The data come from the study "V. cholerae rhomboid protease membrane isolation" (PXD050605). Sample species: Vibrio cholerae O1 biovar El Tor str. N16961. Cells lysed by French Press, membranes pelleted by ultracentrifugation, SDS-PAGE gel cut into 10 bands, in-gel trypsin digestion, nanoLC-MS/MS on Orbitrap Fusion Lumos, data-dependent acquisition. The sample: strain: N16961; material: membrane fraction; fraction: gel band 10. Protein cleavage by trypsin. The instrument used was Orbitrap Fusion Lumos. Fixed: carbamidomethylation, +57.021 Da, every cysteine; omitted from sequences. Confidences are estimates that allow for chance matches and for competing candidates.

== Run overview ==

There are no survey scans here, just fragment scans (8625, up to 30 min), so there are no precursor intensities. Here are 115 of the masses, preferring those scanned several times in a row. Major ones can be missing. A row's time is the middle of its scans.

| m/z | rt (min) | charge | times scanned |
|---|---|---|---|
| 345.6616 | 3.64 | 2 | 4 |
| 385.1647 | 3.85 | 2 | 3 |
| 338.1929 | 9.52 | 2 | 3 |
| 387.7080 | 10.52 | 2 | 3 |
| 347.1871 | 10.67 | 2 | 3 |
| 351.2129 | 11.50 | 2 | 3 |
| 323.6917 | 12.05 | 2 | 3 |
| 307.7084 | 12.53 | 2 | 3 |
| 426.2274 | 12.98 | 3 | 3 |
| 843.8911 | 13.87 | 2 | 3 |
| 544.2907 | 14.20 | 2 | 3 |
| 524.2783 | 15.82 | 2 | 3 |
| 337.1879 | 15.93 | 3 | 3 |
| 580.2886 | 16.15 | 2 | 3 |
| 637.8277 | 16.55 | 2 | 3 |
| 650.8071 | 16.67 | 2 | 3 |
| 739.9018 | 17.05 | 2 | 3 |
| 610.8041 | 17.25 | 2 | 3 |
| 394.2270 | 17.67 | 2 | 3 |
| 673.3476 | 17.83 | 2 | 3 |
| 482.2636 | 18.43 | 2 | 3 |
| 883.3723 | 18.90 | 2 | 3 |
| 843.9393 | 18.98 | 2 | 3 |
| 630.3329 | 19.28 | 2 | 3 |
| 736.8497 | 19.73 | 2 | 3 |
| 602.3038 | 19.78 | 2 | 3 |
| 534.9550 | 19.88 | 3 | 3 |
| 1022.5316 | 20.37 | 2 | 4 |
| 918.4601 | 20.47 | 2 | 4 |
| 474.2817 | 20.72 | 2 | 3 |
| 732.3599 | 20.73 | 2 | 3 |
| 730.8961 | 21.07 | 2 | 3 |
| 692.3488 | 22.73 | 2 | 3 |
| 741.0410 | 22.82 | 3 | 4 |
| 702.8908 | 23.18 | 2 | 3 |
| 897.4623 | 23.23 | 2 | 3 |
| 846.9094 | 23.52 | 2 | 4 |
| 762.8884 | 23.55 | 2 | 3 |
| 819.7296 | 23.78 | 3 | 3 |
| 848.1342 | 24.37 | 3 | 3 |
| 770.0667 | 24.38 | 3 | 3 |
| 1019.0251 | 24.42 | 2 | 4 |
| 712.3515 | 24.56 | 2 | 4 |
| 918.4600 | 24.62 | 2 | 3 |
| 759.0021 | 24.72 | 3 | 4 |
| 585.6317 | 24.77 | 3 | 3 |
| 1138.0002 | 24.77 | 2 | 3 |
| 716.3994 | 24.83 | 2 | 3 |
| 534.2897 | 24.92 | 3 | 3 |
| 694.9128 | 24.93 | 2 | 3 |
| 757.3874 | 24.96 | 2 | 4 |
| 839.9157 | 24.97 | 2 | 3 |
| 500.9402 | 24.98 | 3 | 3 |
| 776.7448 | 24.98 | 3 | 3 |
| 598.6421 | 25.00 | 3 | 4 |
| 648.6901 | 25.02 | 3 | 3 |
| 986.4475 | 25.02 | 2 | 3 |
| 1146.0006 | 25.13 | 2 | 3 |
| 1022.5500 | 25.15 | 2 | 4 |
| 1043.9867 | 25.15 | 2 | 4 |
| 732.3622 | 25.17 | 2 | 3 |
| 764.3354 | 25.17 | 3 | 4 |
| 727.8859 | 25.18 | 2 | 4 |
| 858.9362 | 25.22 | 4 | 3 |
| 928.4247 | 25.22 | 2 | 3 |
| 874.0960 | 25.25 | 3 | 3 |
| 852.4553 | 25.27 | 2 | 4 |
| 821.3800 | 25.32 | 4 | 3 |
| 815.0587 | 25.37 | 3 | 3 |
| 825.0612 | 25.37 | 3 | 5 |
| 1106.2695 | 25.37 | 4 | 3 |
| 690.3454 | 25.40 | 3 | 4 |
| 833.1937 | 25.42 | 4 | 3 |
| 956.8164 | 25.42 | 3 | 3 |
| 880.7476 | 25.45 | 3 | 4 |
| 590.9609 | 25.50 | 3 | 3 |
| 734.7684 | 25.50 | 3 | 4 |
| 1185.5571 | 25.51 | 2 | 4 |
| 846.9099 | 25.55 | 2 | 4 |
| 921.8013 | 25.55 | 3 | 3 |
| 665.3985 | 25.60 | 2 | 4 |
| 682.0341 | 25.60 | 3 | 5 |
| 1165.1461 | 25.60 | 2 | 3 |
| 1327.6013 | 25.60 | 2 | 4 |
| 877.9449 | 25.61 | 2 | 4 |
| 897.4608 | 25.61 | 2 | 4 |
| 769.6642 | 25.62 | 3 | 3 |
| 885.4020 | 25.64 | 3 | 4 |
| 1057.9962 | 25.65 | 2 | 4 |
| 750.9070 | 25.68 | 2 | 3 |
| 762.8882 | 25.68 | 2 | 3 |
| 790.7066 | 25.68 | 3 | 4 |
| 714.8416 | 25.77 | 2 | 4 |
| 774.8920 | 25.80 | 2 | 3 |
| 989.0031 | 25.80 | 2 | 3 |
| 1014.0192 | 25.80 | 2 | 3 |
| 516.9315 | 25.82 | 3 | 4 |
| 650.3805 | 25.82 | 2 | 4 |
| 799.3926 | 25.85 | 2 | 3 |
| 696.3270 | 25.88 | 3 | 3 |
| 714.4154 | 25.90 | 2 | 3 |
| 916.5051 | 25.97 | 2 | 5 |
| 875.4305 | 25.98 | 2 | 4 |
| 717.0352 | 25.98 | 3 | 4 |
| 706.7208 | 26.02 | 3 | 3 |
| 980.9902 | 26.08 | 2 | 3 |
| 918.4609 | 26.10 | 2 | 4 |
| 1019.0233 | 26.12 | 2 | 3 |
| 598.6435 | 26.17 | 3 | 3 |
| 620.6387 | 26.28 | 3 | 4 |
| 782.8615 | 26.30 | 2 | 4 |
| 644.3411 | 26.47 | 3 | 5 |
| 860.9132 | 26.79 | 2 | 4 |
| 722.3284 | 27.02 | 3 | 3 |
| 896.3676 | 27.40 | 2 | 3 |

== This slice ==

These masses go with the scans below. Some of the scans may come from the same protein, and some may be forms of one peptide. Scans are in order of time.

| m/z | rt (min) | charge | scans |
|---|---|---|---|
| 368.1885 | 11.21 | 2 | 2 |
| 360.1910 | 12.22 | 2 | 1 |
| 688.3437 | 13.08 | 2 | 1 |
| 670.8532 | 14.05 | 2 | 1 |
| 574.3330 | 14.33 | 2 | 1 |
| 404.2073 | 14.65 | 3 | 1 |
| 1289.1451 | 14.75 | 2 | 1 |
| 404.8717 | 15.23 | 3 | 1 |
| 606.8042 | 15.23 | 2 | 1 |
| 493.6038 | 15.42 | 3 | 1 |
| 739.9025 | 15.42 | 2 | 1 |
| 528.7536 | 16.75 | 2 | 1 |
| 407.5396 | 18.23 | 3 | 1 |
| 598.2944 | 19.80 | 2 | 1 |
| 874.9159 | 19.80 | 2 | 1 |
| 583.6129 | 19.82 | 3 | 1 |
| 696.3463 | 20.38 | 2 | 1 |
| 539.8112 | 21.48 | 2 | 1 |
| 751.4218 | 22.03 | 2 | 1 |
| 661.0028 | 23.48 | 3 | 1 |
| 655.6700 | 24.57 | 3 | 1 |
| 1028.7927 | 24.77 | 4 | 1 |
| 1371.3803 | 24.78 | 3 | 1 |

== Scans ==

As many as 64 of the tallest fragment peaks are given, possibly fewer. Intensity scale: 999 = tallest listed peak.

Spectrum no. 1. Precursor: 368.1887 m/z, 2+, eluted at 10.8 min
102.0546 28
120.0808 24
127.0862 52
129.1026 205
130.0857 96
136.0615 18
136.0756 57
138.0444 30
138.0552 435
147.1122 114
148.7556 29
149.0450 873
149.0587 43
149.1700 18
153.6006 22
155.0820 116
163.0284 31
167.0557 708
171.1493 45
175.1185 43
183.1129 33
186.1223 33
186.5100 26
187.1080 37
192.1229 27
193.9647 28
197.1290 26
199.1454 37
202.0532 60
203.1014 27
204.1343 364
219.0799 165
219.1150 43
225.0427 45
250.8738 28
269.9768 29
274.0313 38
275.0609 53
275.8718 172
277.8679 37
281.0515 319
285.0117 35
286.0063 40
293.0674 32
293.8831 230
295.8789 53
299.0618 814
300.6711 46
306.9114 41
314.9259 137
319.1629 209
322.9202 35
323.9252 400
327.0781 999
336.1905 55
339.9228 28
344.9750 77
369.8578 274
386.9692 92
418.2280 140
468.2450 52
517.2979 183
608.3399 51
Sequence: AM(ox)VVDGK
Assignment confidence: 99%
Ion assignments: 129.1026 -> y1-H2O | 130.0857 -> y1-NH3 | 147.1122 -> y1 | 155.0820 -> b2-CH4SO | 186.1223 -> y2-H2O | 187.1080 -> y2-NH3 | 204.1343 -> y2 | 219.0799 -> b2 | 319.1629 -> y3 | 336.1905 -> p-CH4SO++ | 418.2280 -> y4 | 468.2450 -> b5-CH4SO | 517.2979 -> y5

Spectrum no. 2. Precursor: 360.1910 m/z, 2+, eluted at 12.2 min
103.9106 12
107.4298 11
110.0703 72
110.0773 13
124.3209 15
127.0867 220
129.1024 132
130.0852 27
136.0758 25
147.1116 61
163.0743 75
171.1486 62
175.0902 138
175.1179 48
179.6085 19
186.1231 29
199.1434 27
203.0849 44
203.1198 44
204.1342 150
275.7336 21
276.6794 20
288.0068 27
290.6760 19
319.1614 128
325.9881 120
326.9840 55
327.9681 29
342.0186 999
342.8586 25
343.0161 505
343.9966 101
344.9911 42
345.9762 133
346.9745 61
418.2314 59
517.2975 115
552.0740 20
Against scan 1, the neutral mass is about 16.00 Da lighter. The peaks in common include that scan's y1, y2, y3, y4 and y5. Shifted by that mass: scan 1's b2 to 203.0849.
Sequence: AMVVDGK
Assignment confidence: 99%
Ion assignments: 129.1024 -> y1-H2O | 130.0852 -> y1-NH3 | 147.1116 -> y1 | 175.0902 -> a2 | 186.1231 -> y2-H2O | 203.0849 -> b2 | 204.1342 -> y2 | 319.1614 -> y3 | 418.2314 -> y4 | 517.2975 -> y5

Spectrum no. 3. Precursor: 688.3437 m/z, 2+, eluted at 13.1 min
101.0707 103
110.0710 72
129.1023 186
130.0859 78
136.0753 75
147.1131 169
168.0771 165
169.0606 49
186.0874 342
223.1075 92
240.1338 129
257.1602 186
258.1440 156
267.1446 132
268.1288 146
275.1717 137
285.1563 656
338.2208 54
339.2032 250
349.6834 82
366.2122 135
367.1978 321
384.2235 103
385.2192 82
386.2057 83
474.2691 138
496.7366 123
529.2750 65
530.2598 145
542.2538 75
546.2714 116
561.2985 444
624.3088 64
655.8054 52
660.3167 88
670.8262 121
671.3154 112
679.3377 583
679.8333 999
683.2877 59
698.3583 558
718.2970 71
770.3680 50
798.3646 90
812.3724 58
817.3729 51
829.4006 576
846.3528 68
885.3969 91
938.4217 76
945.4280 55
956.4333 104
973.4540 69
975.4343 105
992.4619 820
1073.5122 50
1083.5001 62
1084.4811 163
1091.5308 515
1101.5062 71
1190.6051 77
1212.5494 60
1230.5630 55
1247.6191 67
Sequence: QGVVYMHSAQQK
Assignment confidence: 99%
Ion assignments: 101.0707 -> a1 | 110.0710 -> immonium H | 129.1023 -> y1-H2O | 130.0859 -> y1-NH3 | 136.0753 -> immonium Y | 147.1131 -> y1 | 168.0771 -> b2-H2O | 169.0606 -> b2-NH3 | 186.0874 -> b2 | 257.1602 -> a3 | 258.1440 -> y2-NH3 | 267.1446 -> b3-H2O | 268.1288 -> b3-NH3 | 275.1717 -> y2 | 285.1563 -> b3 | 349.6834 -> y6++ | 366.2122 -> b4-H2O | 367.1978 -> b4-NH3 | 384.2235 -> b4 | 385.2192 -> y3-H2O | 386.2057 -> y3-NH3 | 474.2691 -> y4 | 496.7366 -> y8++ | 529.2750 -> b5-H2O | 530.2598 -> b5-NH3 | 542.2538 -> b10-H2O++ | 546.2714 -> y9++ | 561.2985 -> y5 | 624.3088 -> y11++ | 660.3167 -> b6-H2O | 679.3377 -> p-H2O++ | 679.8333 -> p-NH3++ | 698.3583 -> y6 | 798.3646 -> b7-NH3 | 812.3724 -> y7-NH3 | 829.4006 -> y7 | 885.3969 -> b8-NH3 | 956.4333 -> b9-NH3 | 973.4540 -> b9 | 975.4343 -> y8-NH3 | 992.4619 -> y8 | 1073.5122 -> y9-H2O | 1083.5001 -> b10-H2O | 1084.4811 -> b10-NH3 | 1091.5308 -> y9 | 1101.5062 -> b10 | 1190.6051 -> y10 | 1212.5494 -> b11-NH3 | 1247.6191 -> y11

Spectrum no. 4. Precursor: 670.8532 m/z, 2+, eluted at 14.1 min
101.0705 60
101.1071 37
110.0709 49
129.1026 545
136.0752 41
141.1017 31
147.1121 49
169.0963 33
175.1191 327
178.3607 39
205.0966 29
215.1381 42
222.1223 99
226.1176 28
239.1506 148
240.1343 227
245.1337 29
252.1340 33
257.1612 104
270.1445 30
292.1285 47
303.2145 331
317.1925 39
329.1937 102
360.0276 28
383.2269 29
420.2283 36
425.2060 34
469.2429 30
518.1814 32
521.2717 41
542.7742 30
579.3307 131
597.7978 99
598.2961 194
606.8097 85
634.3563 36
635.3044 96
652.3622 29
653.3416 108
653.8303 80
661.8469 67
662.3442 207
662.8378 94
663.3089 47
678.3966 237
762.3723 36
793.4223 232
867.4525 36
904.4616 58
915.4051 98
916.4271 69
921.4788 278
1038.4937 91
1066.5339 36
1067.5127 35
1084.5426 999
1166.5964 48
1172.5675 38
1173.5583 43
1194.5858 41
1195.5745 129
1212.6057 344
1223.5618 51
Sequence: KQYQDVFEKR
Assignment confidence: 99%
Ion assignments: 101.0705 -> immonium Q | 101.1071 -> a1 | 136.0752 -> immonium Y | 175.1191 -> y1 | 239.1506 -> b2-H2O | 240.1343 -> b2-NH3 | 257.1612 -> b2 | 292.1285 -> internal QY | 303.2145 -> y2 | 420.2283 -> b3 | 542.7742 -> y8++ | 579.3307 -> y4 | 597.7978 -> y9-H2O++ | 598.2961 -> y9-NH3++ | 606.8097 -> y9++ | 661.8469 -> p-H2O++ | 662.3442 -> p-NH3++ | 663.3089 -> b5 | 678.3966 -> y5 | 762.3723 -> b6 | 793.4223 -> y6 | 904.4616 -> y7-NH3 | 921.4788 -> y7 | 1038.4937 -> b8 | 1066.5339 -> y8-H2O | 1067.5127 -> y8-NH3 | 1084.5426 -> y8 | 1166.5964 -> b9 | 1194.5858 -> y9-H2O | 1195.5745 -> y9-NH3 | 1212.6057 -> y9

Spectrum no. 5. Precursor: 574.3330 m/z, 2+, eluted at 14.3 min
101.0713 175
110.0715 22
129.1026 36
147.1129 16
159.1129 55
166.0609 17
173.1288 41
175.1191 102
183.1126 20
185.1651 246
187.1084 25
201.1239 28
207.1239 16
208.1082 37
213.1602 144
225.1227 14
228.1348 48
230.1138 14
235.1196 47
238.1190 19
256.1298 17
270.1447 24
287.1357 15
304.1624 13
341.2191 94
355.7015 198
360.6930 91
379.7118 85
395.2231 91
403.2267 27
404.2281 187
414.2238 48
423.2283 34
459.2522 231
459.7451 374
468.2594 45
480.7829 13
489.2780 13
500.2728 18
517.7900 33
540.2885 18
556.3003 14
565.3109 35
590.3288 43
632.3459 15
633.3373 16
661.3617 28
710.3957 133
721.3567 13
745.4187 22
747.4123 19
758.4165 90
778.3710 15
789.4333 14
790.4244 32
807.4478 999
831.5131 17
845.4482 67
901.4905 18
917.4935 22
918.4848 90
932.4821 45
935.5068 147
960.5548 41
Sequence: LVQPHGIVER
Assignment confidence: 99%
Ion assignments: 101.0713 -> immonium Q | 110.0715 -> immonium H | 175.1191 -> y1 | 185.1651 -> a2 | 207.1239 -> internal PH-CO | 213.1602 -> b2 | 228.1348 -> internal VQ | 235.1196 -> internal PH | 287.1357 -> y2-NH3 | 304.1624 -> y2 | 341.2191 -> b3 | 355.7015 -> y6++ | 395.2231 -> y7-H2O++ | 403.2267 -> y3 | 404.2281 -> y7++ | 459.2522 -> y8-H2O++ | 459.7451 -> y8-NH3++ | 468.2594 -> y8++ | 517.7900 -> y9++ | 633.3373 -> internal PHGIVE | 710.3957 -> y6 | 789.4333 -> y7-H2O | 790.4244 -> y7-NH3 | 807.4478 -> y7 | 917.4935 -> y8-H2O | 918.4848 -> y8-NH3 | 935.5068 -> y8

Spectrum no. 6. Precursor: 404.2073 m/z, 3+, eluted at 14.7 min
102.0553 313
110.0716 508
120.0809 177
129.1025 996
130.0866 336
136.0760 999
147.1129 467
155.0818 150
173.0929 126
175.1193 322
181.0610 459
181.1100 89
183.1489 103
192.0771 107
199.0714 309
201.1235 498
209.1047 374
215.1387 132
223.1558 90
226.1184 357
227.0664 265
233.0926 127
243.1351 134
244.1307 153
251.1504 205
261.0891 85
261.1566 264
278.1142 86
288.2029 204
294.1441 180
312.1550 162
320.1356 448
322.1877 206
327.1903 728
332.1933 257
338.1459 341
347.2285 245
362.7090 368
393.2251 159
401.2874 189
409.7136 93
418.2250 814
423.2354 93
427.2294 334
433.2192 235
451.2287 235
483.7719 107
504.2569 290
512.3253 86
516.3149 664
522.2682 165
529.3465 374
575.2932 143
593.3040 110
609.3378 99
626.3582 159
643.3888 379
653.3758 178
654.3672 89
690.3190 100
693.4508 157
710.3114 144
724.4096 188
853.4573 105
Sequence: EDIEAHLAANK
Assignment confidence: 99%
Ion assignments: 102.0553 -> a1 | 110.0716 -> immonium H | 129.1025 -> y1-H2O | 130.0866 -> y1-NH3 | 147.1129 -> y1 | 227.0664 -> b2-H2O | 244.1307 -> y2-NH3 | 261.1566 -> y2 | 320.1356 -> internal EAH-H2O | 322.1877 -> internal AHL | 327.1903 -> y6++ | 332.1933 -> y3 | 338.1459 -> internal EAH | 362.7090 -> y7++ | 393.2251 -> internal AHLA | 418.2250 -> y8-H2O++ | 427.2294 -> y8++ | 451.2287 -> internal IEAH | 483.7719 -> y9++ | 516.3149 -> y5 | 653.3758 -> y6 | 724.4096 -> y7 | 853.4573 -> y8

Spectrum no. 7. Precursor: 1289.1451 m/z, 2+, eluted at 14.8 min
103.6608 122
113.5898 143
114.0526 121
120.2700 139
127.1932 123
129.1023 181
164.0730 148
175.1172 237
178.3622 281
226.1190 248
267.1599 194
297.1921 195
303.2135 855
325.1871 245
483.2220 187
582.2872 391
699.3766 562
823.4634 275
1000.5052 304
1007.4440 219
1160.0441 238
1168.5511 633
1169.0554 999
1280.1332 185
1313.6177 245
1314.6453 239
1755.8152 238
Sequence: LKPGAVAGEPTQDTPDATEPSPDKR
Assignment confidence: 90%
Ion assignments: 175.1172 -> y1 | 226.1190 -> internal PGA | 303.2135 -> y2 | 325.1871 -> internal PGAV | 699.3766 -> y6 | 823.4634 -> b9 | 1000.5052 -> y9 | 1160.0441 -> y23-NH3++ | 1168.5511 -> y23++ | 1169.0554 -> y23++ 13C | 1280.1332 -> p-H2O++ | 1313.6177 -> y12

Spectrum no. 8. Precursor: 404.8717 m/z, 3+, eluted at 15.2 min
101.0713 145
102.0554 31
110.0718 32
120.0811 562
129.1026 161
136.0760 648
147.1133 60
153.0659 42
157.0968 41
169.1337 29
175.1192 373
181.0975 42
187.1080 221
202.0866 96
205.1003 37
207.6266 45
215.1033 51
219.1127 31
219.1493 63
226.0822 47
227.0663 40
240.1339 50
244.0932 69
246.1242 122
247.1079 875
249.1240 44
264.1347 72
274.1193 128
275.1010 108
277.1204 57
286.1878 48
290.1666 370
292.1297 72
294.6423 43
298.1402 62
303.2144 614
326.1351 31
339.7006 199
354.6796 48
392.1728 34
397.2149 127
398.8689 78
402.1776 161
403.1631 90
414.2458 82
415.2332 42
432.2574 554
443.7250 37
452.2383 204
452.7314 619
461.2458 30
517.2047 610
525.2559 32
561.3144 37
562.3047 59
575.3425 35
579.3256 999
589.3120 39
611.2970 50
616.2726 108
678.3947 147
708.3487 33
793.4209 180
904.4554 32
Relative to scan 4, the neutral mass is about 128.10 Da lighter. The peaks in common include that scan's y1, y2, y4, y5 and y6. Moved by the same mass: scan 4's b3 to 292.1297 (b2 here).
Sequence: QYQDVFEKR
Assignment confidence: 99%
Ion assignments: 101.0713 -> a1 | 102.0554 -> immonium E | 120.0811 -> immonium F | 136.0760 -> immonium Y | 175.1192 -> y1 | 187.1080 -> internal DV-CO | 207.6266 -> y3-H2O++ | 215.1033 -> internal DV | 244.0932 -> internal QD | 249.1240 -> internal FE-CO | 264.1347 -> a2 | 274.1193 -> b2-H2O | 275.1010 -> b2-NH3 | 277.1204 -> internal FE | 286.1878 -> y2-NH3 | 290.1666 -> y4++ | 292.1297 -> b2 | 303.2144 -> y2 | 339.7006 -> y5++ | 397.2149 -> y6++ | 398.8689 -> p-H2O+++ | 402.1776 -> b3-H2O | 403.1631 -> b3-NH3 | 414.2458 -> y3-H2O | 415.2332 -> y3-NH3 | 432.2574 -> y3 | 452.2383 -> y7-H2O++ | 452.7314 -> y7-NH3++ | 461.2458 -> y7++ | 517.2047 -> b4-H2O | 561.3144 -> y4-H2O | 562.3047 -> y4-NH3 | 579.3256 -> y4 | 616.2726 -> b5-H2O | 678.3947 -> y5 | 793.4209 -> y6 | 904.4554 -> y7-NH3

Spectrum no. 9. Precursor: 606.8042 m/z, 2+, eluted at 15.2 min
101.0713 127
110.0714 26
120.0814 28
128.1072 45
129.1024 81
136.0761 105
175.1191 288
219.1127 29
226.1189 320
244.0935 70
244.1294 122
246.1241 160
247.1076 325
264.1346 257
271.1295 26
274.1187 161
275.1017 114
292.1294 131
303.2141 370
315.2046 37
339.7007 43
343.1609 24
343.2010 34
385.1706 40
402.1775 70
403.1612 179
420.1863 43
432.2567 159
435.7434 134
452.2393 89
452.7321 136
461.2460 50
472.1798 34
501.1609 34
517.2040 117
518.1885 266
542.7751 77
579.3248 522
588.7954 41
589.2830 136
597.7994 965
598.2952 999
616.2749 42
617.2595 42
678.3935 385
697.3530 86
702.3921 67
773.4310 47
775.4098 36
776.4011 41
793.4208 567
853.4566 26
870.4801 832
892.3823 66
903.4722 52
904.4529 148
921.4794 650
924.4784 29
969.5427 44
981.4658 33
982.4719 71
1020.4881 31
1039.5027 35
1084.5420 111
Same neutral mass as scan 8, in a different charge state and at about the same time. The peaks in common include that scan's y1, y2, y3, y4, y5, y5++, y6 and y7++.
Sequence: QYQDVFEKR
Assignment confidence: 99%
Ion assignments: 101.0713 -> a1 | 120.0814 -> immonium F | 136.0761 -> immonium Y | 175.1191 -> y1 | 244.0935 -> internal QD | 264.1346 -> a2 | 274.1187 -> b2-H2O | 275.1017 -> b2-NH3 | 292.1294 -> b2 | 303.2141 -> y2 | 339.7007 -> y5++ | 343.1609 -> internal QDV | 402.1775 -> b3-H2O | 403.1612 -> b3-NH3 | 420.1863 -> b3 | 432.2567 -> y3 | 452.2393 -> y7-H2O++ | 452.7321 -> y7-NH3++ | 461.2460 -> y7++ | 517.2040 -> b4-H2O | 518.1885 -> b4-NH3 | 542.7751 -> y8++ | 579.3248 -> y4 | 597.7994 -> p-H2O++ | 598.2952 -> p-NH3++ | 616.2749 -> b5-H2O | 617.2595 -> b5-NH3 | 678.3935 -> y5 | 775.4098 -> y6-H2O | 776.4011 -> y6-NH3 | 793.4208 -> y6 | 892.3823 -> b7-H2O | 903.4722 -> y7-H2O | 904.4529 -> y7-NH3 | 921.4794 -> y7 | 1020.4881 -> b8-H2O | 1084.5420 -> y8

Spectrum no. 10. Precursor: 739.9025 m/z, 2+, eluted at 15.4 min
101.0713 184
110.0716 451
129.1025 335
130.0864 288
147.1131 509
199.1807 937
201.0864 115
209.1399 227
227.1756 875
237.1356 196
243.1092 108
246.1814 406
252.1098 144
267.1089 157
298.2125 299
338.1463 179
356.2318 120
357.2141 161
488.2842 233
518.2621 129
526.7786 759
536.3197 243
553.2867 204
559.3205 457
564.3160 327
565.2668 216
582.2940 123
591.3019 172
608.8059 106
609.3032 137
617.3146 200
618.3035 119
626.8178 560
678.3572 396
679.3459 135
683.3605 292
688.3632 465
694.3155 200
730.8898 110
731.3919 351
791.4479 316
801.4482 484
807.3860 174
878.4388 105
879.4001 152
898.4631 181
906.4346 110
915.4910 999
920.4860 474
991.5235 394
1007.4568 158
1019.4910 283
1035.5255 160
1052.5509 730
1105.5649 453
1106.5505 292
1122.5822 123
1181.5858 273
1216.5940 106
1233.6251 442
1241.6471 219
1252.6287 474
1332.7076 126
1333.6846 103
Sequence: LLAEHNLEANQVK
Assignment confidence: 99%
Ion assignments: 101.0713 -> immonium Q | 110.0716 -> immonium H | 129.1025 -> y1-H2O | 130.0864 -> y1-NH3 | 147.1131 -> y1 | 199.1807 -> a2 | 201.0864 -> internal AE | 227.1756 -> b2 | 243.1092 -> internal NQ | 246.1814 -> y2 | 252.1098 -> internal HN | 267.1089 -> internal EH | 298.2125 -> b3 | 338.1463 -> internal AEH | 356.2318 -> y3-H2O | 357.2141 -> y3-NH3 | 488.2842 -> y4 | 518.2621 -> y9-NH3++ | 526.7786 -> y9++ | 536.3197 -> a5 | 553.2867 -> b10++ | 559.3205 -> y5 | 564.3160 -> b5 | 582.2940 -> y10-H2O++ | 591.3019 -> y10++ | 608.8059 -> b11-NH3++ | 609.3032 -> b11-NH3++ 13C | 617.3146 -> b11++ | 618.3035 -> y11-NH3++ | 626.8178 -> y11++ | 678.3572 -> b6 | 683.3605 -> y12++ | 688.3632 -> y6 | 731.3919 -> p-NH3++ | 791.4479 -> b7 | 801.4482 -> y7 | 898.4631 -> y8-NH3 | 915.4910 -> y8 | 920.4860 -> b8 | 991.5235 -> b9 | 1035.5255 -> y9-NH3 | 1052.5509 -> y9 | 1105.5649 -> b10 | 1181.5858 -> y10 | 1216.5940 -> b11-NH3 | 1233.6251 -> b11 | 1252.6287 -> y11

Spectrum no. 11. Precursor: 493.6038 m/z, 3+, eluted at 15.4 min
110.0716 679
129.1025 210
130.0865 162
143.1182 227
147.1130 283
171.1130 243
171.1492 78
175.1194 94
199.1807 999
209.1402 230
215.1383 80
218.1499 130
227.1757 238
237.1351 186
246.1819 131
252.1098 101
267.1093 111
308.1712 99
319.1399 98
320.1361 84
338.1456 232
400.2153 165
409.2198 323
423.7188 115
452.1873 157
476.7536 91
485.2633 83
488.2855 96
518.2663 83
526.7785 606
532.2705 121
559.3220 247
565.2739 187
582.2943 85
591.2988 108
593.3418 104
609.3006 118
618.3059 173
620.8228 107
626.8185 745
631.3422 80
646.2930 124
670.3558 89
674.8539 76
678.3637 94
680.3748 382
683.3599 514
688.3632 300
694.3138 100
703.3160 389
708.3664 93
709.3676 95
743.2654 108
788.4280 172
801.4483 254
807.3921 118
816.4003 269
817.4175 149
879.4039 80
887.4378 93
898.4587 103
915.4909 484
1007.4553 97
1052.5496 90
The same neutral mass as scan 10, at another charge and at about the same time. Shared peaks include that scan's y6, y7, y8, y9, y9++, y10++, y11++ and y12++.
Sequence: LLAEHNLEANQVK
Assignment confidence: 99%
Ion assignments: 110.0716 -> immonium H | 129.1025 -> y1-H2O | 130.0865 -> y1-NH3 | 147.1130 -> y1 | 199.1807 -> a2 | 227.1757 -> b2 | 246.1819 -> y2 | 252.1098 -> internal HN | 267.1093 -> internal EH | 320.1361 -> internal AEH-H2O | 338.1456 -> internal AEH | 452.1873 -> internal AEHN | 488.2855 -> y4 | 518.2663 -> y9-NH3++ | 526.7785 -> y9++ | 559.3220 -> y5 | 582.2943 -> y10-H2O++ | 591.2988 -> y10++ | 618.3059 -> y11-NH3++ | 626.8185 -> y11++ | 670.3558 -> y6-H2O | 674.8539 -> y12-NH3++ | 678.3637 -> b6 | 683.3599 -> y12++ | 688.3632 -> y6 | 801.4483 -> y7 | 898.4587 -> y8-NH3 | 915.4909 -> y8 | 1052.5496 -> y9

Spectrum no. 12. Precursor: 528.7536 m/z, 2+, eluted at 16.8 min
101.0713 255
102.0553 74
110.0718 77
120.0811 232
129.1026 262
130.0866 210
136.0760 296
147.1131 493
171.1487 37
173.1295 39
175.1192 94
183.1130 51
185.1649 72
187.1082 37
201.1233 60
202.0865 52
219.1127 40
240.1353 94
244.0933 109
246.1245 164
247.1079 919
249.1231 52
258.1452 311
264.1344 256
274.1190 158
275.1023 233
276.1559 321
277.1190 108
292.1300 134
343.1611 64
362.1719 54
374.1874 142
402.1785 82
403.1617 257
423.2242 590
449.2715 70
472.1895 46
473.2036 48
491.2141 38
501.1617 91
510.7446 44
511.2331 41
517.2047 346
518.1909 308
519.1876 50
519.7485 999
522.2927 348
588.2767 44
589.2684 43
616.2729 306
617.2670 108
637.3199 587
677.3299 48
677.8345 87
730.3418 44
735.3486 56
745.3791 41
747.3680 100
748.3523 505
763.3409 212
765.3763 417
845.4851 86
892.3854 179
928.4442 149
Relative to scan 8, the neutral mass is about 156.10 Da lighter. The peaks in common include scan 8's b2. Shifted by that mass: that scan's y2 to 147.1131 (y1 here), y3 to 276.1559 (y2 here), y4 to 423.2242 (y3 here), y5 to 522.2927 (y4 here), y6 to 637.3199 (y5 here).
Sequence: QYQDVFEK
Assignment confidence: 99%
Ion assignments: 101.0713 -> a1 | 102.0553 -> immonium E | 120.0811 -> immonium F | 129.1026 -> y1-H2O | 130.0866 -> y1-NH3 | 136.0760 -> immonium Y | 147.1131 -> y1 | 244.0933 -> internal QD | 249.1231 -> internal FE-CO | 258.1452 -> y2-H2O | 264.1344 -> a2 | 274.1190 -> b2-H2O | 275.1023 -> b2-NH3 | 276.1559 -> y2 | 277.1190 -> internal FE | 292.1300 -> b2 | 343.1611 -> internal QDV | 362.1719 -> internal DVF | 374.1874 -> y6-H2O++ | 402.1785 -> b3-H2O | 403.1617 -> b3-NH3 | 423.2242 -> y3 | 491.2141 -> internal DVFE | 517.2047 -> b4-H2O | 518.1909 -> b4-NH3 | 519.7485 -> p-H2O++ | 522.2927 -> y4 | 616.2729 -> b5-H2O | 637.3199 -> y5 | 747.3680 -> y6-H2O | 748.3523 -> y6-NH3 | 763.3409 -> b6-H2O | 765.3763 -> y6 | 892.3854 -> b7-H2O | 928.4442 -> y7

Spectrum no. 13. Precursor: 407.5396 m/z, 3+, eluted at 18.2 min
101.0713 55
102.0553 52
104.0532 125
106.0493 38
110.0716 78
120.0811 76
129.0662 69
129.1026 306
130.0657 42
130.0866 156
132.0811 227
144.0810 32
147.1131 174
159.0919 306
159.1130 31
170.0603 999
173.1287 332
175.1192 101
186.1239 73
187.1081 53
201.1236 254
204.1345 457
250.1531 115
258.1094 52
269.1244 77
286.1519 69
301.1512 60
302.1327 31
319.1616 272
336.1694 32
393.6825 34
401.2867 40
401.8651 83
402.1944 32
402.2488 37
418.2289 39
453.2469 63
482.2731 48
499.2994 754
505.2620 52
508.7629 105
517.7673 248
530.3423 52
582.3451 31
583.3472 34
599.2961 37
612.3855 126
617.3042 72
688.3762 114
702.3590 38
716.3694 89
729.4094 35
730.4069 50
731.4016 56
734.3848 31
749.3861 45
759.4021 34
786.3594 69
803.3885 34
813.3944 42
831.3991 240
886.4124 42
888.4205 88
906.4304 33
Sequence: WERPFSVDGK
Assignment confidence: 99%
Ion assignments: 102.0553 -> immonium E | 120.0811 -> immonium F | 129.1026 -> y1-H2O | 130.0866 -> y1-NH3 | 147.1131 -> y1 | 159.0919 -> immonium W | 186.1239 -> y2-H2O | 187.1081 -> y2-NH3 | 204.1345 -> y2 | 301.1512 -> y3-H2O | 302.1327 -> y3-NH3 | 319.1616 -> y3 | 393.6825 -> b6-NH3++ | 401.8651 -> p-NH3+++ | 402.1944 -> b6++ | 418.2289 -> y4 | 453.2469 -> y8++ | 505.2620 -> y5 | 508.7629 -> y9-H2O++ | 517.7673 -> y9++ | 749.3861 -> y7 | 786.3594 -> b6-NH3 | 803.3885 -> b6

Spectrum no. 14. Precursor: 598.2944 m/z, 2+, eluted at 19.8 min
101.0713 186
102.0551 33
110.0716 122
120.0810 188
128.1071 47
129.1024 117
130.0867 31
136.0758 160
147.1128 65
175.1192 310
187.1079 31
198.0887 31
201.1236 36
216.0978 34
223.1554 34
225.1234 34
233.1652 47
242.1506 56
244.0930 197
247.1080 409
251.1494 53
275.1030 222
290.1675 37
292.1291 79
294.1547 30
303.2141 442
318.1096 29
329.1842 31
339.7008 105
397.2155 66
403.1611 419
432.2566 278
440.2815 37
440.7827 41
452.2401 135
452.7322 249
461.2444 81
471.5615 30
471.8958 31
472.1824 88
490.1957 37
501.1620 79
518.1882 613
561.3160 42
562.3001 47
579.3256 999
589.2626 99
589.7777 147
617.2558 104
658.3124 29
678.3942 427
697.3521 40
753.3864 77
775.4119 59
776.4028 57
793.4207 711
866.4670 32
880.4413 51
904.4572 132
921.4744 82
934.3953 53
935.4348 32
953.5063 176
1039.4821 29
Compared with scan 8, this peptide measures about 17.02 Da lighter. Shared peaks include scan 8's y3, y4, y4++, y5, y5++, y6, y6++ and y7++. Shifted by that mass: scan 8's b2 to 275.1030.
Sequence: (pyro)-QYQDVFEKR
Assignment confidence: 90%
Ion assignments: 101.0713 -> immonium Q | 102.0551 -> immonium E | 120.0810 -> immonium F | 136.0758 -> immonium Y | 175.1192 -> y1 | 216.0978 -> internal QD-CO | 244.0930 -> internal QD | 247.1080 -> a2 | 275.1030 -> b2 | 290.1675 -> y4++ | 292.1291 -> internal YQ | 303.2141 -> y2 | 339.7008 -> y5++ | 397.2155 -> y6++ | 403.1611 -> b3 | 432.2566 -> y3 | 452.2401 -> y7-H2O++ | 452.7322 -> y7-NH3++ | 461.2444 -> y7++ | 490.1957 -> a4 | 501.1620 -> b4-NH3 | 518.1882 -> b4 | 561.3160 -> y4-H2O | 562.3001 -> y4-NH3 | 579.3256 -> y4 | 589.2626 -> a5 | 589.7777 -> p-NH3++ | 617.2558 -> b5 | 678.3942 -> y5 | 775.4119 -> y6-H2O | 793.4207 -> y6 | 904.4572 -> y7-NH3 | 921.4744 -> y7

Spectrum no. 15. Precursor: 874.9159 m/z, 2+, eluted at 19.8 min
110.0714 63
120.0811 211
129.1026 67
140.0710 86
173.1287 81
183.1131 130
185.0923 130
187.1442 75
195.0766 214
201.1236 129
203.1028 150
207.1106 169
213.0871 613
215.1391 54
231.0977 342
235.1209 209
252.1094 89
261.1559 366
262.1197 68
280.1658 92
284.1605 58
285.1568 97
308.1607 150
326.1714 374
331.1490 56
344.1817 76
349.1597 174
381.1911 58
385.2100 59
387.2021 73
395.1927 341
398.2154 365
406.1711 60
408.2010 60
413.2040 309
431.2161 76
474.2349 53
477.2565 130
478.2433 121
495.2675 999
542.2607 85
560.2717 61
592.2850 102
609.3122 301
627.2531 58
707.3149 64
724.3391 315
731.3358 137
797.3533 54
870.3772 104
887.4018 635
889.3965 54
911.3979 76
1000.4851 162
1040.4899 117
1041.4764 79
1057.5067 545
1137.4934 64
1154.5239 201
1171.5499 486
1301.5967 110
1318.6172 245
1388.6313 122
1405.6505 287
Sequence: ETLSFNGLYDNPHNK
Assignment confidence: 99%
Ion assignments: 110.0714 -> immonium H | 120.0811 -> immonium F | 129.1026 -> y1-H2O | 173.1287 -> internal LS-CO | 183.1131 -> internal LS-H2O | 187.1442 -> internal TL-CO | 201.1236 -> internal LS | 203.1028 -> a2 | 213.0871 -> b2-H2O | 215.1391 -> internal TL | 231.0977 -> b2 | 235.1209 -> internal PH | 252.1094 -> internal HN | 261.1559 -> y2 | 262.1197 -> internal FN | 285.1568 -> internal NGL | 326.1714 -> b3-H2O | 344.1817 -> b3 | 349.1597 -> internal NPH | 381.1911 -> y3-NH3 | 398.2154 -> y3 | 406.1711 -> internal SFNG | 413.2040 -> b4-H2O | 431.2161 -> b4 | 477.2565 -> y4-H2O | 478.2433 -> y4-NH3 | 495.2675 -> y4 | 560.2717 -> b5-H2O | 592.2850 -> y5-NH3 | 609.3122 -> y5 | 707.3149 -> y6-NH3 | 724.3391 -> y6 | 731.3358 -> b7-H2O | 870.3772 -> y7-NH3 | 887.4018 -> y7 | 1000.4851 -> y8 | 1040.4899 -> y9-NH3 | 1057.5067 -> y9 | 1154.5239 -> y10-NH3 | 1171.5499 -> y10 | 1301.5967 -> y11-NH3 | 1318.6172 -> y11 | 1388.6313 -> y12-NH3 | 1405.6505 -> y12

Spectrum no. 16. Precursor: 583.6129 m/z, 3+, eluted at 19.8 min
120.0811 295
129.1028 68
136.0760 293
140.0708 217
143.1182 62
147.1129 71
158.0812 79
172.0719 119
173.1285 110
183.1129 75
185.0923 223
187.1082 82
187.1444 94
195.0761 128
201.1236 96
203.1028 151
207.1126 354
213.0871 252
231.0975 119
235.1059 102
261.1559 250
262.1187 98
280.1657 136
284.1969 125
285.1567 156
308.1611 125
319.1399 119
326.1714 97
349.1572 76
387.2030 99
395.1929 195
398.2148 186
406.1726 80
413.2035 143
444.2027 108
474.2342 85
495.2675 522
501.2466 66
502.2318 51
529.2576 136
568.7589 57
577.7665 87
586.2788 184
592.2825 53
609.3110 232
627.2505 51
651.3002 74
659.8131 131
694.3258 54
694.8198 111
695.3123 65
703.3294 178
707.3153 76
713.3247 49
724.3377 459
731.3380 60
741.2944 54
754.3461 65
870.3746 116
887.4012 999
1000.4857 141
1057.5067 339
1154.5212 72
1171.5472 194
The same neutral mass as scan 15, in a different charge state and at about the same time. The peaks in common include that scan's y3, y4, y5, y6, y7, y8, y9 and y10.
Sequence: ETLSFNGLYDNPHNK
Assignment confidence: 99%
Ion assignments: 120.0811 -> immonium F | 129.1028 -> y1-H2O | 136.0760 -> immonium Y | 147.1129 -> y1 | 172.0719 -> internal NG | 173.1285 -> internal LS-CO | 183.1129 -> internal LS-H2O | 201.1236 -> internal LS | 203.1028 -> a2 | 207.1126 -> internal SF-CO | 213.0871 -> b2-H2O | 231.0975 -> b2 | 235.1059 -> internal SF | 261.1559 -> y2 | 262.1187 -> internal FN | 285.1567 -> internal NGL | 319.1399 -> internal FNG | 326.1714 -> b3-H2O | 398.2148 -> y3 | 406.1726 -> internal SFNG | 413.2035 -> b4-H2O | 444.2027 -> y7++ | 495.2675 -> y4 | 529.2576 -> y9++ | 577.7665 -> y10-NH3++ | 586.2788 -> y10++ | 592.2825 -> y5-NH3 | 609.3110 -> y5 | 651.3002 -> y11-NH3++ | 659.8131 -> y11++ | 694.3258 -> y12-H2O++ | 694.8198 -> y12-NH3++ | 703.3294 -> y12++ | 707.3153 -> y6-NH3 | 724.3377 -> y6 | 731.3380 -> b7-H2O | 870.3746 -> y7-NH3 | 887.4012 -> y7 | 1000.4857 -> y8 | 1057.5067 -> y9 | 1154.5212 -> y10-NH3 | 1171.5472 -> y10

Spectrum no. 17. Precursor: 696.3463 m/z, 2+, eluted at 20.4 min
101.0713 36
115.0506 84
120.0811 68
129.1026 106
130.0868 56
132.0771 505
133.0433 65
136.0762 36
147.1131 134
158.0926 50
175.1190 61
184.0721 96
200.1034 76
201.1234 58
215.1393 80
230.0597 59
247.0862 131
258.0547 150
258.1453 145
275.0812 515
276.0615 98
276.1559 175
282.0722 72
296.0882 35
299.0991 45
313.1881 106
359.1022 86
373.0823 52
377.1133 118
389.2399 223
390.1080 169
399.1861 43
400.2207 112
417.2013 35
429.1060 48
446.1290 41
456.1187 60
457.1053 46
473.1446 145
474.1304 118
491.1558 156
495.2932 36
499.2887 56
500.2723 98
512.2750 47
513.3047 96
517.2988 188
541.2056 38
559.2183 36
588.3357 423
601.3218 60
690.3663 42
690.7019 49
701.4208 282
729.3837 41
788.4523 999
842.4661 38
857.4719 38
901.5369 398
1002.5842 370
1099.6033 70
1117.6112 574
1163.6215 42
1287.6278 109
Sequence: NCDTLSLAQIEK
Assignment confidence: 99%
Ion assignments: 101.0713 -> immonium Q | 129.1026 -> y1-H2O | 130.0868 -> y1-NH3 | 133.0433 -> immonium C(cam) | 147.1131 -> y1 | 200.1034 -> internal AQ | 201.1234 -> internal LS | 215.1393 -> internal TL | 247.0862 -> a2 | 258.0547 -> b2-NH3 | 258.1453 -> y2-H2O | 275.0812 -> b2 | 276.1559 -> y2 | 313.1881 -> internal LAQ | 359.1022 -> internal CDT-H2O | 373.0823 -> b3-NH3 | 377.1133 -> internal CDT | 389.2399 -> y3 | 390.1080 -> b3 | 400.2207 -> internal SLAQ | 417.2013 -> internal DTLS | 473.1446 -> b4-H2O | 474.1304 -> b4-NH3 | 491.1558 -> b4 | 499.2887 -> y4-H2O | 500.2723 -> y4-NH3 | 517.2988 -> y4 | 588.3357 -> y5 | 701.4208 -> y6 | 788.4523 -> y7 | 901.5369 -> y8 | 1002.5842 -> y9 | 1099.6033 -> y10-H2O | 1117.6112 -> y10

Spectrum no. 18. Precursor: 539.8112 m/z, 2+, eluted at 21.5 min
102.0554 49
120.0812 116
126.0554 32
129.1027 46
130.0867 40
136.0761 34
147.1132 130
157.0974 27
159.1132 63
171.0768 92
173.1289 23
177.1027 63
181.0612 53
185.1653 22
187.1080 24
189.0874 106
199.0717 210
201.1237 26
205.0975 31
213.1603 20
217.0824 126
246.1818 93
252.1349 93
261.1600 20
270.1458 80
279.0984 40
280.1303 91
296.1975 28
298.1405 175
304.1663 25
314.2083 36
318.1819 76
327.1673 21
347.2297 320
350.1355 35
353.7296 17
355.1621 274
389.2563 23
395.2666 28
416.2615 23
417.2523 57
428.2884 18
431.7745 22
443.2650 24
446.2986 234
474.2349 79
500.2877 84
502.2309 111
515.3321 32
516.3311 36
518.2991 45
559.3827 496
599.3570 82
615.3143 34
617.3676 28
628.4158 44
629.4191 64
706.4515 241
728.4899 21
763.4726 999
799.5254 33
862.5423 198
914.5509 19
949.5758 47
Sequence: ESVGFLVTVK
Assignment confidence: 99%
Ion assignments: 102.0554 -> a1 | 120.0812 -> immonium F | 129.1027 -> y1-H2O | 130.0867 -> y1-NH3 | 147.1132 -> y1 | 157.0974 -> internal VG | 159.1132 -> internal SV-CO | 173.1289 -> internal VT-CO | 177.1027 -> internal GF-CO | 185.1653 -> internal LV-CO | 187.1080 -> internal SV | 189.0874 -> a2 | 199.0717 -> b2-H2O | 201.1237 -> internal VT | 205.0975 -> internal GF | 213.1603 -> internal LV | 217.0824 -> b2 | 246.1818 -> y2 | 261.1600 -> internal FL | 296.1975 -> internal LVT-H2O | 298.1405 -> b3-H2O | 304.1663 -> internal VGF | 314.2083 -> internal LVT | 318.1819 -> internal GFL | 347.2297 -> y3 | 353.7296 -> y6++ | 355.1621 -> b4-H2O | 417.2523 -> internal VGFL | 428.2884 -> y4-H2O | 431.7745 -> y8++ | 446.2986 -> y4 | 502.2309 -> b5-H2O | 559.3827 -> y5 | 615.3143 -> b6-H2O | 706.4515 -> y6 | 763.4726 -> y7 | 862.5423 -> y8 | 949.5758 -> y9
Probably co-isolated: YDAVLVAIGR [z=2] - 279.0984 -> b2 | 350.1355 -> b3 | 416.2615 -> y4 | 515.3321 -> y5 | 628.4158 -> y6

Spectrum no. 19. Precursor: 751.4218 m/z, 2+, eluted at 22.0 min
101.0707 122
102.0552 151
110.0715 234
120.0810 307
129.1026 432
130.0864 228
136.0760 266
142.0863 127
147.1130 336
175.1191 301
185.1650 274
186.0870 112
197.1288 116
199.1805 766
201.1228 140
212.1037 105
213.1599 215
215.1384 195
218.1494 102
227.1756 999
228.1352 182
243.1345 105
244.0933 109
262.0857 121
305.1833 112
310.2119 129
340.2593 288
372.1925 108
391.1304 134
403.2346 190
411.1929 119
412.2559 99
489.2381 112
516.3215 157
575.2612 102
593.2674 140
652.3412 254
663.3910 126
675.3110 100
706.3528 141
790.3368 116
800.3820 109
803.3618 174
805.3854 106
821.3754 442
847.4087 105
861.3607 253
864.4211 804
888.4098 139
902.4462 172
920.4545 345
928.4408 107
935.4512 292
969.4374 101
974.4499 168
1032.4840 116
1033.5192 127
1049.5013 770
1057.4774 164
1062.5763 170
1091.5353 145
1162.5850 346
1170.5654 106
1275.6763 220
Sequence: ILLINAPDNSIYR
Assignment confidence: 99%
Ion assignments: 136.0760 -> immonium Y | 175.1191 -> y1 | 199.1805 -> a2 | 227.1756 -> b2 | 340.2593 -> b3 | 412.2559 -> internal LINA | 652.3412 -> y5 | 864.4211 -> y7 | 935.4512 -> y8 | 1032.4840 -> y9-NH3 | 1049.5013 -> y9 | 1162.5850 -> y10 | 1275.6763 -> y11

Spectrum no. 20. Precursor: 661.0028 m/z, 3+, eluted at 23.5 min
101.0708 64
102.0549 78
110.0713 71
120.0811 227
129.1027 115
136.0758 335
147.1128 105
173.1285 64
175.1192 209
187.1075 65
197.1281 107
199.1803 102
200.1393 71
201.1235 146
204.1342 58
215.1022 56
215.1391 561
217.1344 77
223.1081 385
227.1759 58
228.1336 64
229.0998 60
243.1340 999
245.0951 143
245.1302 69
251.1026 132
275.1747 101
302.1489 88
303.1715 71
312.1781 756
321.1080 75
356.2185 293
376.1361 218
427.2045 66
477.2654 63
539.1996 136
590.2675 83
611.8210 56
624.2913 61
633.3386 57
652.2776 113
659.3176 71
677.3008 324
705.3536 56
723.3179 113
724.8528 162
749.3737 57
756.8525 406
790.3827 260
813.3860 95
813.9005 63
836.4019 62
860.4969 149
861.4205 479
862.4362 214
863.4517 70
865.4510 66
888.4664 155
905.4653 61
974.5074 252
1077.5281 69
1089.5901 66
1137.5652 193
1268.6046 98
Sequence: IEILPM(ox)MYLALSYDHR
Assignment confidence: 90%
Other possibilities: IEILPMM(ox)YLALSYDHR (confidence 10%)
The peaks do not settle the modification site.
Ion assignments (best match): 102.0549 -> immonium E | 110.0713 -> immonium H | 136.0758 -> immonium Y | 173.1285 -> internal LS-CO | 175.1192 -> y1 | 199.1803 -> internal IL-CO | 201.1235 -> internal LS | 215.1391 -> a2 | 223.1081 -> internal SY-CO | 227.1759 -> internal IL | 243.1340 -> b2 | 245.0951 -> internal PM(ox) | 251.1026 -> internal SY | 312.1781 -> y2 | 356.2185 -> b3 | 376.1361 -> internal PM(ox)M | 427.2045 -> y3 | 539.1996 -> internal PM(ox)MY | 590.2675 -> y4 | 677.3008 -> y5 | 723.3179 -> internal PM(ox)MYLA | 724.8528 -> y12-CH4SO++ | 756.8525 -> y12++ | 790.3827 -> y6 | 813.3860 -> y13++ | 861.4205 -> y7 | 974.5074 -> y8 | 1137.5652 -> y9 | 1268.6046 -> y10

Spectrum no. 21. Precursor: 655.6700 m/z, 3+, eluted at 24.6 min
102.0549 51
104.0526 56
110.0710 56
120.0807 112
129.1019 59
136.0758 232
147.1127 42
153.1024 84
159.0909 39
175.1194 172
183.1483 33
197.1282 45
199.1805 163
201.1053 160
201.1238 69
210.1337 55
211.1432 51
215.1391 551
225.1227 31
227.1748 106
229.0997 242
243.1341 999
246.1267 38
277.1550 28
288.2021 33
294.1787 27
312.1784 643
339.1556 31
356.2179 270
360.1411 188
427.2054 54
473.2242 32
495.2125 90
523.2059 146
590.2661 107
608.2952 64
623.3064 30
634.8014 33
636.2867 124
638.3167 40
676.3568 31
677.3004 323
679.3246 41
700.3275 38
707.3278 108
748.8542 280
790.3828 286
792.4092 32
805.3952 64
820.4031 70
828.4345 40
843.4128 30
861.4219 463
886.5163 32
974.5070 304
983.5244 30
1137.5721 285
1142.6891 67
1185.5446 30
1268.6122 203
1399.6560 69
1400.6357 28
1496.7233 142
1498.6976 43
Against scan 20, the neutral mass is about 16.00 Da lighter. Recurring here: that scan's y3, y4, y5, y6, y7, y8, y9 and y10. Shifted by that mass, divided by the ion's charge: scan 20's y12++ to 748.8542, y13++ to 805.3952.
Sequence: IEILPMMYLALSYDHR
Assignment confidence: 99%
Ion assignments: 102.0549 -> immonium E | 104.0526 -> immonium M | 110.0710 -> immonium H | 136.0758 -> immonium Y | 175.1194 -> y1 | 183.1483 -> internal LP-CO | 199.1805 -> internal IL-CO | 201.1053 -> internal PM-CO | 201.1238 -> internal LS | 211.1432 -> internal LP | 215.1391 -> a2 | 225.1227 -> b2-H2O | 227.1748 -> internal IL | 229.0997 -> internal PM | 243.1341 -> b2 | 277.1550 -> internal YL | 312.1784 -> y2 | 339.1556 -> y5++ | 356.2179 -> b3 | 360.1411 -> internal PMM | 427.2054 -> y3 | 473.2242 -> internal LPMM | 523.2059 -> internal PMMY | 590.2661 -> y4 | 634.8014 -> y10++ | 636.2867 -> internal PMMYL | 677.3004 -> y5 | 700.3275 -> y11++ | 707.3278 -> internal PMMYLA | 748.8542 -> y12++ | 790.3828 -> y6 | 805.3952 -> y13++ | 828.4345 -> b7 | 843.4128 -> y7-H2O | 861.4219 -> y7 | 974.5070 -> y8 | 1137.5721 -> y9 | 1268.6122 -> y10 | 1399.6560 -> y11 | 1496.7233 -> y12

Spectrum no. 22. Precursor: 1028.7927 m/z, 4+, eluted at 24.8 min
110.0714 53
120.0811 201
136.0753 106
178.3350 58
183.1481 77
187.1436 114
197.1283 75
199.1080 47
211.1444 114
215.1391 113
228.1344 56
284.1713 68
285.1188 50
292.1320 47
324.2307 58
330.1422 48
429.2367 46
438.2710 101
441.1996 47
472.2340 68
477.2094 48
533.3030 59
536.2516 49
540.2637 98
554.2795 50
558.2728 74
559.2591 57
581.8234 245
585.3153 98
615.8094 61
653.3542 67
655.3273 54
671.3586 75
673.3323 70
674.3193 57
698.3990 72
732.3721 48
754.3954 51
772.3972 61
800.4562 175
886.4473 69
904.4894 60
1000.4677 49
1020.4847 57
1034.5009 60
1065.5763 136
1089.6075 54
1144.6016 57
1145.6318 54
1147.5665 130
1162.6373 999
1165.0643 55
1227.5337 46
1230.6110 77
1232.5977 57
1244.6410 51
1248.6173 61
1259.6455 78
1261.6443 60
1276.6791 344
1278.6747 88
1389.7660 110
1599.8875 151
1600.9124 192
Sequence: LTVDELTGGNFTITNGGVFGSLMSTPIINPPQAAILGMHK
Assignment confidence: 90%
Ion assignments: 110.0714 -> immonium H | 120.0811 -> immonium F | 183.1481 -> internal PI-CO | 187.1436 -> a2 | 197.1283 -> b2-H2O | 199.1080 -> internal TP | 211.1444 -> internal PI | 215.1391 -> b2 | 228.1344 -> internal IN | 284.1713 -> y2 | 330.1422 -> internal TGGN | 429.2367 -> b4 | 438.2710 -> internal PIIN | 472.2340 -> y4 | 533.3030 -> y10++ | 540.2637 -> b5-H2O | 558.2728 -> b5 | 581.8234 -> y11++ | 585.3153 -> y5 | 653.3542 -> b6-H2O | 671.3586 -> b6 | 698.3990 -> y6 | 754.3954 -> b7-H2O | 772.3972 -> b7 | 800.4562 -> y15++ | 886.4473 -> b9 | 1065.5763 -> y10 | 1147.5665 -> b11 | 1162.6373 -> y11 | 1230.6110 -> b12-H2O | 1248.6173 -> b12 | 1259.6455 -> y12-NH3 | 1276.6791 -> y12 | 1389.7660 -> y13 | 1599.8875 -> y15

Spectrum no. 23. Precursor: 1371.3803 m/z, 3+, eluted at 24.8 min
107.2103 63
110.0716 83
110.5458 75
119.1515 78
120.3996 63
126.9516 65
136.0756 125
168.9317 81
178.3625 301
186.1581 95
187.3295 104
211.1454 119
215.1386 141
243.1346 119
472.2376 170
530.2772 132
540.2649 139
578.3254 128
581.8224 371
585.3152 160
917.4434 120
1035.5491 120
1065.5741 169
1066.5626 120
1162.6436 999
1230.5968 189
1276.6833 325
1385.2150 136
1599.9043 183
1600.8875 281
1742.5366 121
Same neutral mass as scan 22, at another charge and at about the same time. Recurring here: scan 22's b2, y4, y5, y10, y11, y11++, y12 and y15.
Sequence: LTVDELTGGNFTITNGGVFGSLMSTPIINPPQAAILGMHK
Assignment confidence: 60%
Ion assignments: 110.0716 -> immonium H | 211.1454 -> internal PI | 215.1386 -> b2 | 243.1346 -> internal EL | 472.2376 -> y4 | 540.2649 -> b5-H2O | 578.3254 -> internal PPQAAI | 581.8224 -> y11++ | 585.3152 -> y5 | 1065.5741 -> y10 | 1162.6436 -> y11 | 1230.5968 -> b12-H2O | 1276.6833 -> y12 | 1599.9043 -> y15

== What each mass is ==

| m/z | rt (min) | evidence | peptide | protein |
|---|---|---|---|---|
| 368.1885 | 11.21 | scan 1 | AM(ox)VVDGK | Dihydrolipoyllysine-residue succinyltransferase component of 2-oxoglutarate dehydrogenase complex (Q9KQB4) |
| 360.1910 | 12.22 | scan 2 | AMVVDGK | Dihydrolipoyllysine-residue succinyltransferase component of 2-oxoglutarate dehydrogenase complex (Q9KQB4) |
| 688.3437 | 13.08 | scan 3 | QGVVYMHSAQQK | Lipoprotein (Q9KKT4) |
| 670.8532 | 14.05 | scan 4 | KQYQDVFEKR | Dihydrolipoyllysine-residue succinyltransferase component of 2-oxoglutarate dehydrogenase complex (Q9KQB4) |
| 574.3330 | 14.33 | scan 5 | LVQPHGIVER | endopeptidase La (Q9KS01) |
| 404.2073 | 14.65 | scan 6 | EDIEAHLAANK | Dihydrolipoyllysine-residue succinyltransferase component of 2-oxoglutarate dehydrogenase complex (Q9KQB4) |
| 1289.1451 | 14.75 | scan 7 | LKPGAVAGEPTQDTPDATEPSPDKR | Dihydrolipoyllysine-residue succinyltransferase component of 2-oxoglutarate dehydrogenase complex (Q9KQB4) |
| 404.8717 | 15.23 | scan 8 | QYQDVFEKR | Dihydrolipoyllysine-residue succinyltransferase component of 2-oxoglutarate dehydrogenase complex (Q9KQB4) |
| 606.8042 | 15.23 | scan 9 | QYQDVFEKR | Dihydrolipoyllysine-residue succinyltransferase component of 2-oxoglutarate dehydrogenase complex (Q9KQB4) |
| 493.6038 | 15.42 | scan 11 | LLAEHNLEANQVK | Dihydrolipoyllysine-residue succinyltransferase component of 2-oxoglutarate dehydrogenase complex (Q9KQB4) |
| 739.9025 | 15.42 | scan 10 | LLAEHNLEANQVK | Dihydrolipoyllysine-residue succinyltransferase component of 2-oxoglutarate dehydrogenase complex (Q9KQB4) |
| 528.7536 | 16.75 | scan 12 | QYQDVFEK | Dihydrolipoyllysine-residue succinyltransferase component of 2-oxoglutarate dehydrogenase complex (Q9KQB4) |
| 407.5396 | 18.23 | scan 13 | WERPFSVDGK | Lipoprotein (Q9KKT4) |
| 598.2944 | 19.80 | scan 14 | (pyro)-QYQDVFEKR | Dihydrolipoyllysine-residue succinyltransferase component of 2-oxoglutarate dehydrogenase complex (Q9KQB4) |
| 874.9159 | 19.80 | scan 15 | ETLSFNGLYDNPHNK | Lipoprotein (Q9KKT4) |
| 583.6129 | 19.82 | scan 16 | ETLSFNGLYDNPHNK | Lipoprotein (Q9KKT4) |
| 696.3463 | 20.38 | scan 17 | NCDTLSLAQIEK | Dihydrolipoyllysine-residue succinyltransferase component of 2-oxoglutarate dehydrogenase complex (Q9KQB4) |
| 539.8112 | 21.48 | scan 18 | ESVGFLVTVK | Dihydrolipoyllysine-residue succinyltransferase component of 2-oxoglutarate dehydrogenase complex (Q9KQB4) |
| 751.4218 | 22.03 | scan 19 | ILLINAPDNSIYR | endopeptidase La (Q9KS01) |
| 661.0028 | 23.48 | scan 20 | IEILPM(ox)MYLALSYDHR (site uncertain) | Dihydrolipoyllysine-residue succinyltransferase component of 2-oxoglutarate dehydrogenase complex (Q9KQB4) |
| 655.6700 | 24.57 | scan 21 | IEILPMMYLALSYDHR | Dihydrolipoyllysine-residue succinyltransferase component of 2-oxoglutarate dehydrogenase complex (Q9KQB4) |
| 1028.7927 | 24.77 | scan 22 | LTVDELTGGNFTITNGGVFGSLMSTPIINPPQAAILGMHK | Dihydrolipoyllysine-residue succinyltransferase component of 2-oxoglutarate dehydrogenase complex (Q9KQB4) |
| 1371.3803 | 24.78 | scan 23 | LTVDELTGGNFTITNGGVFGSLMSTPIINPPQAAILGMHK (uncertain) | Dihydrolipoyllysine-residue succinyltransferase component of 2-oxoglutarate dehydrogenase complex (Q9KQB4), if the peptide is right |

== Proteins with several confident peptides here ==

- Scans 1, 2, 4, 6, 7, 8, 9, 10, 11, 12, 14, 17, 18, 20, 21 and 22: 11 peptides of Dihydrolipoyllysine-residue succinyltransferase component of 2-oxoglutarate dehydrogenase complex (VC_2086, Q9KQB4). These scans cover residues 76-100, 120-132, 143-153, 217-226, 285-296, 310-349, 354-376 and 382-391 of its 404 residues. Scan 23 may belong here too.
- Scans 3, 13, 15 and 16: 3 peptides of Lipoprotein (VC_A1016, Q9KKT4). These scans cover residues 33-47 and 54-75 of its 133 residues.
- Scans 5 and 19: 2 peptides of endopeptidase La (VC_1482, Q9KS01). These scans cover residues 103-115 and 581-590 of its 598 residues.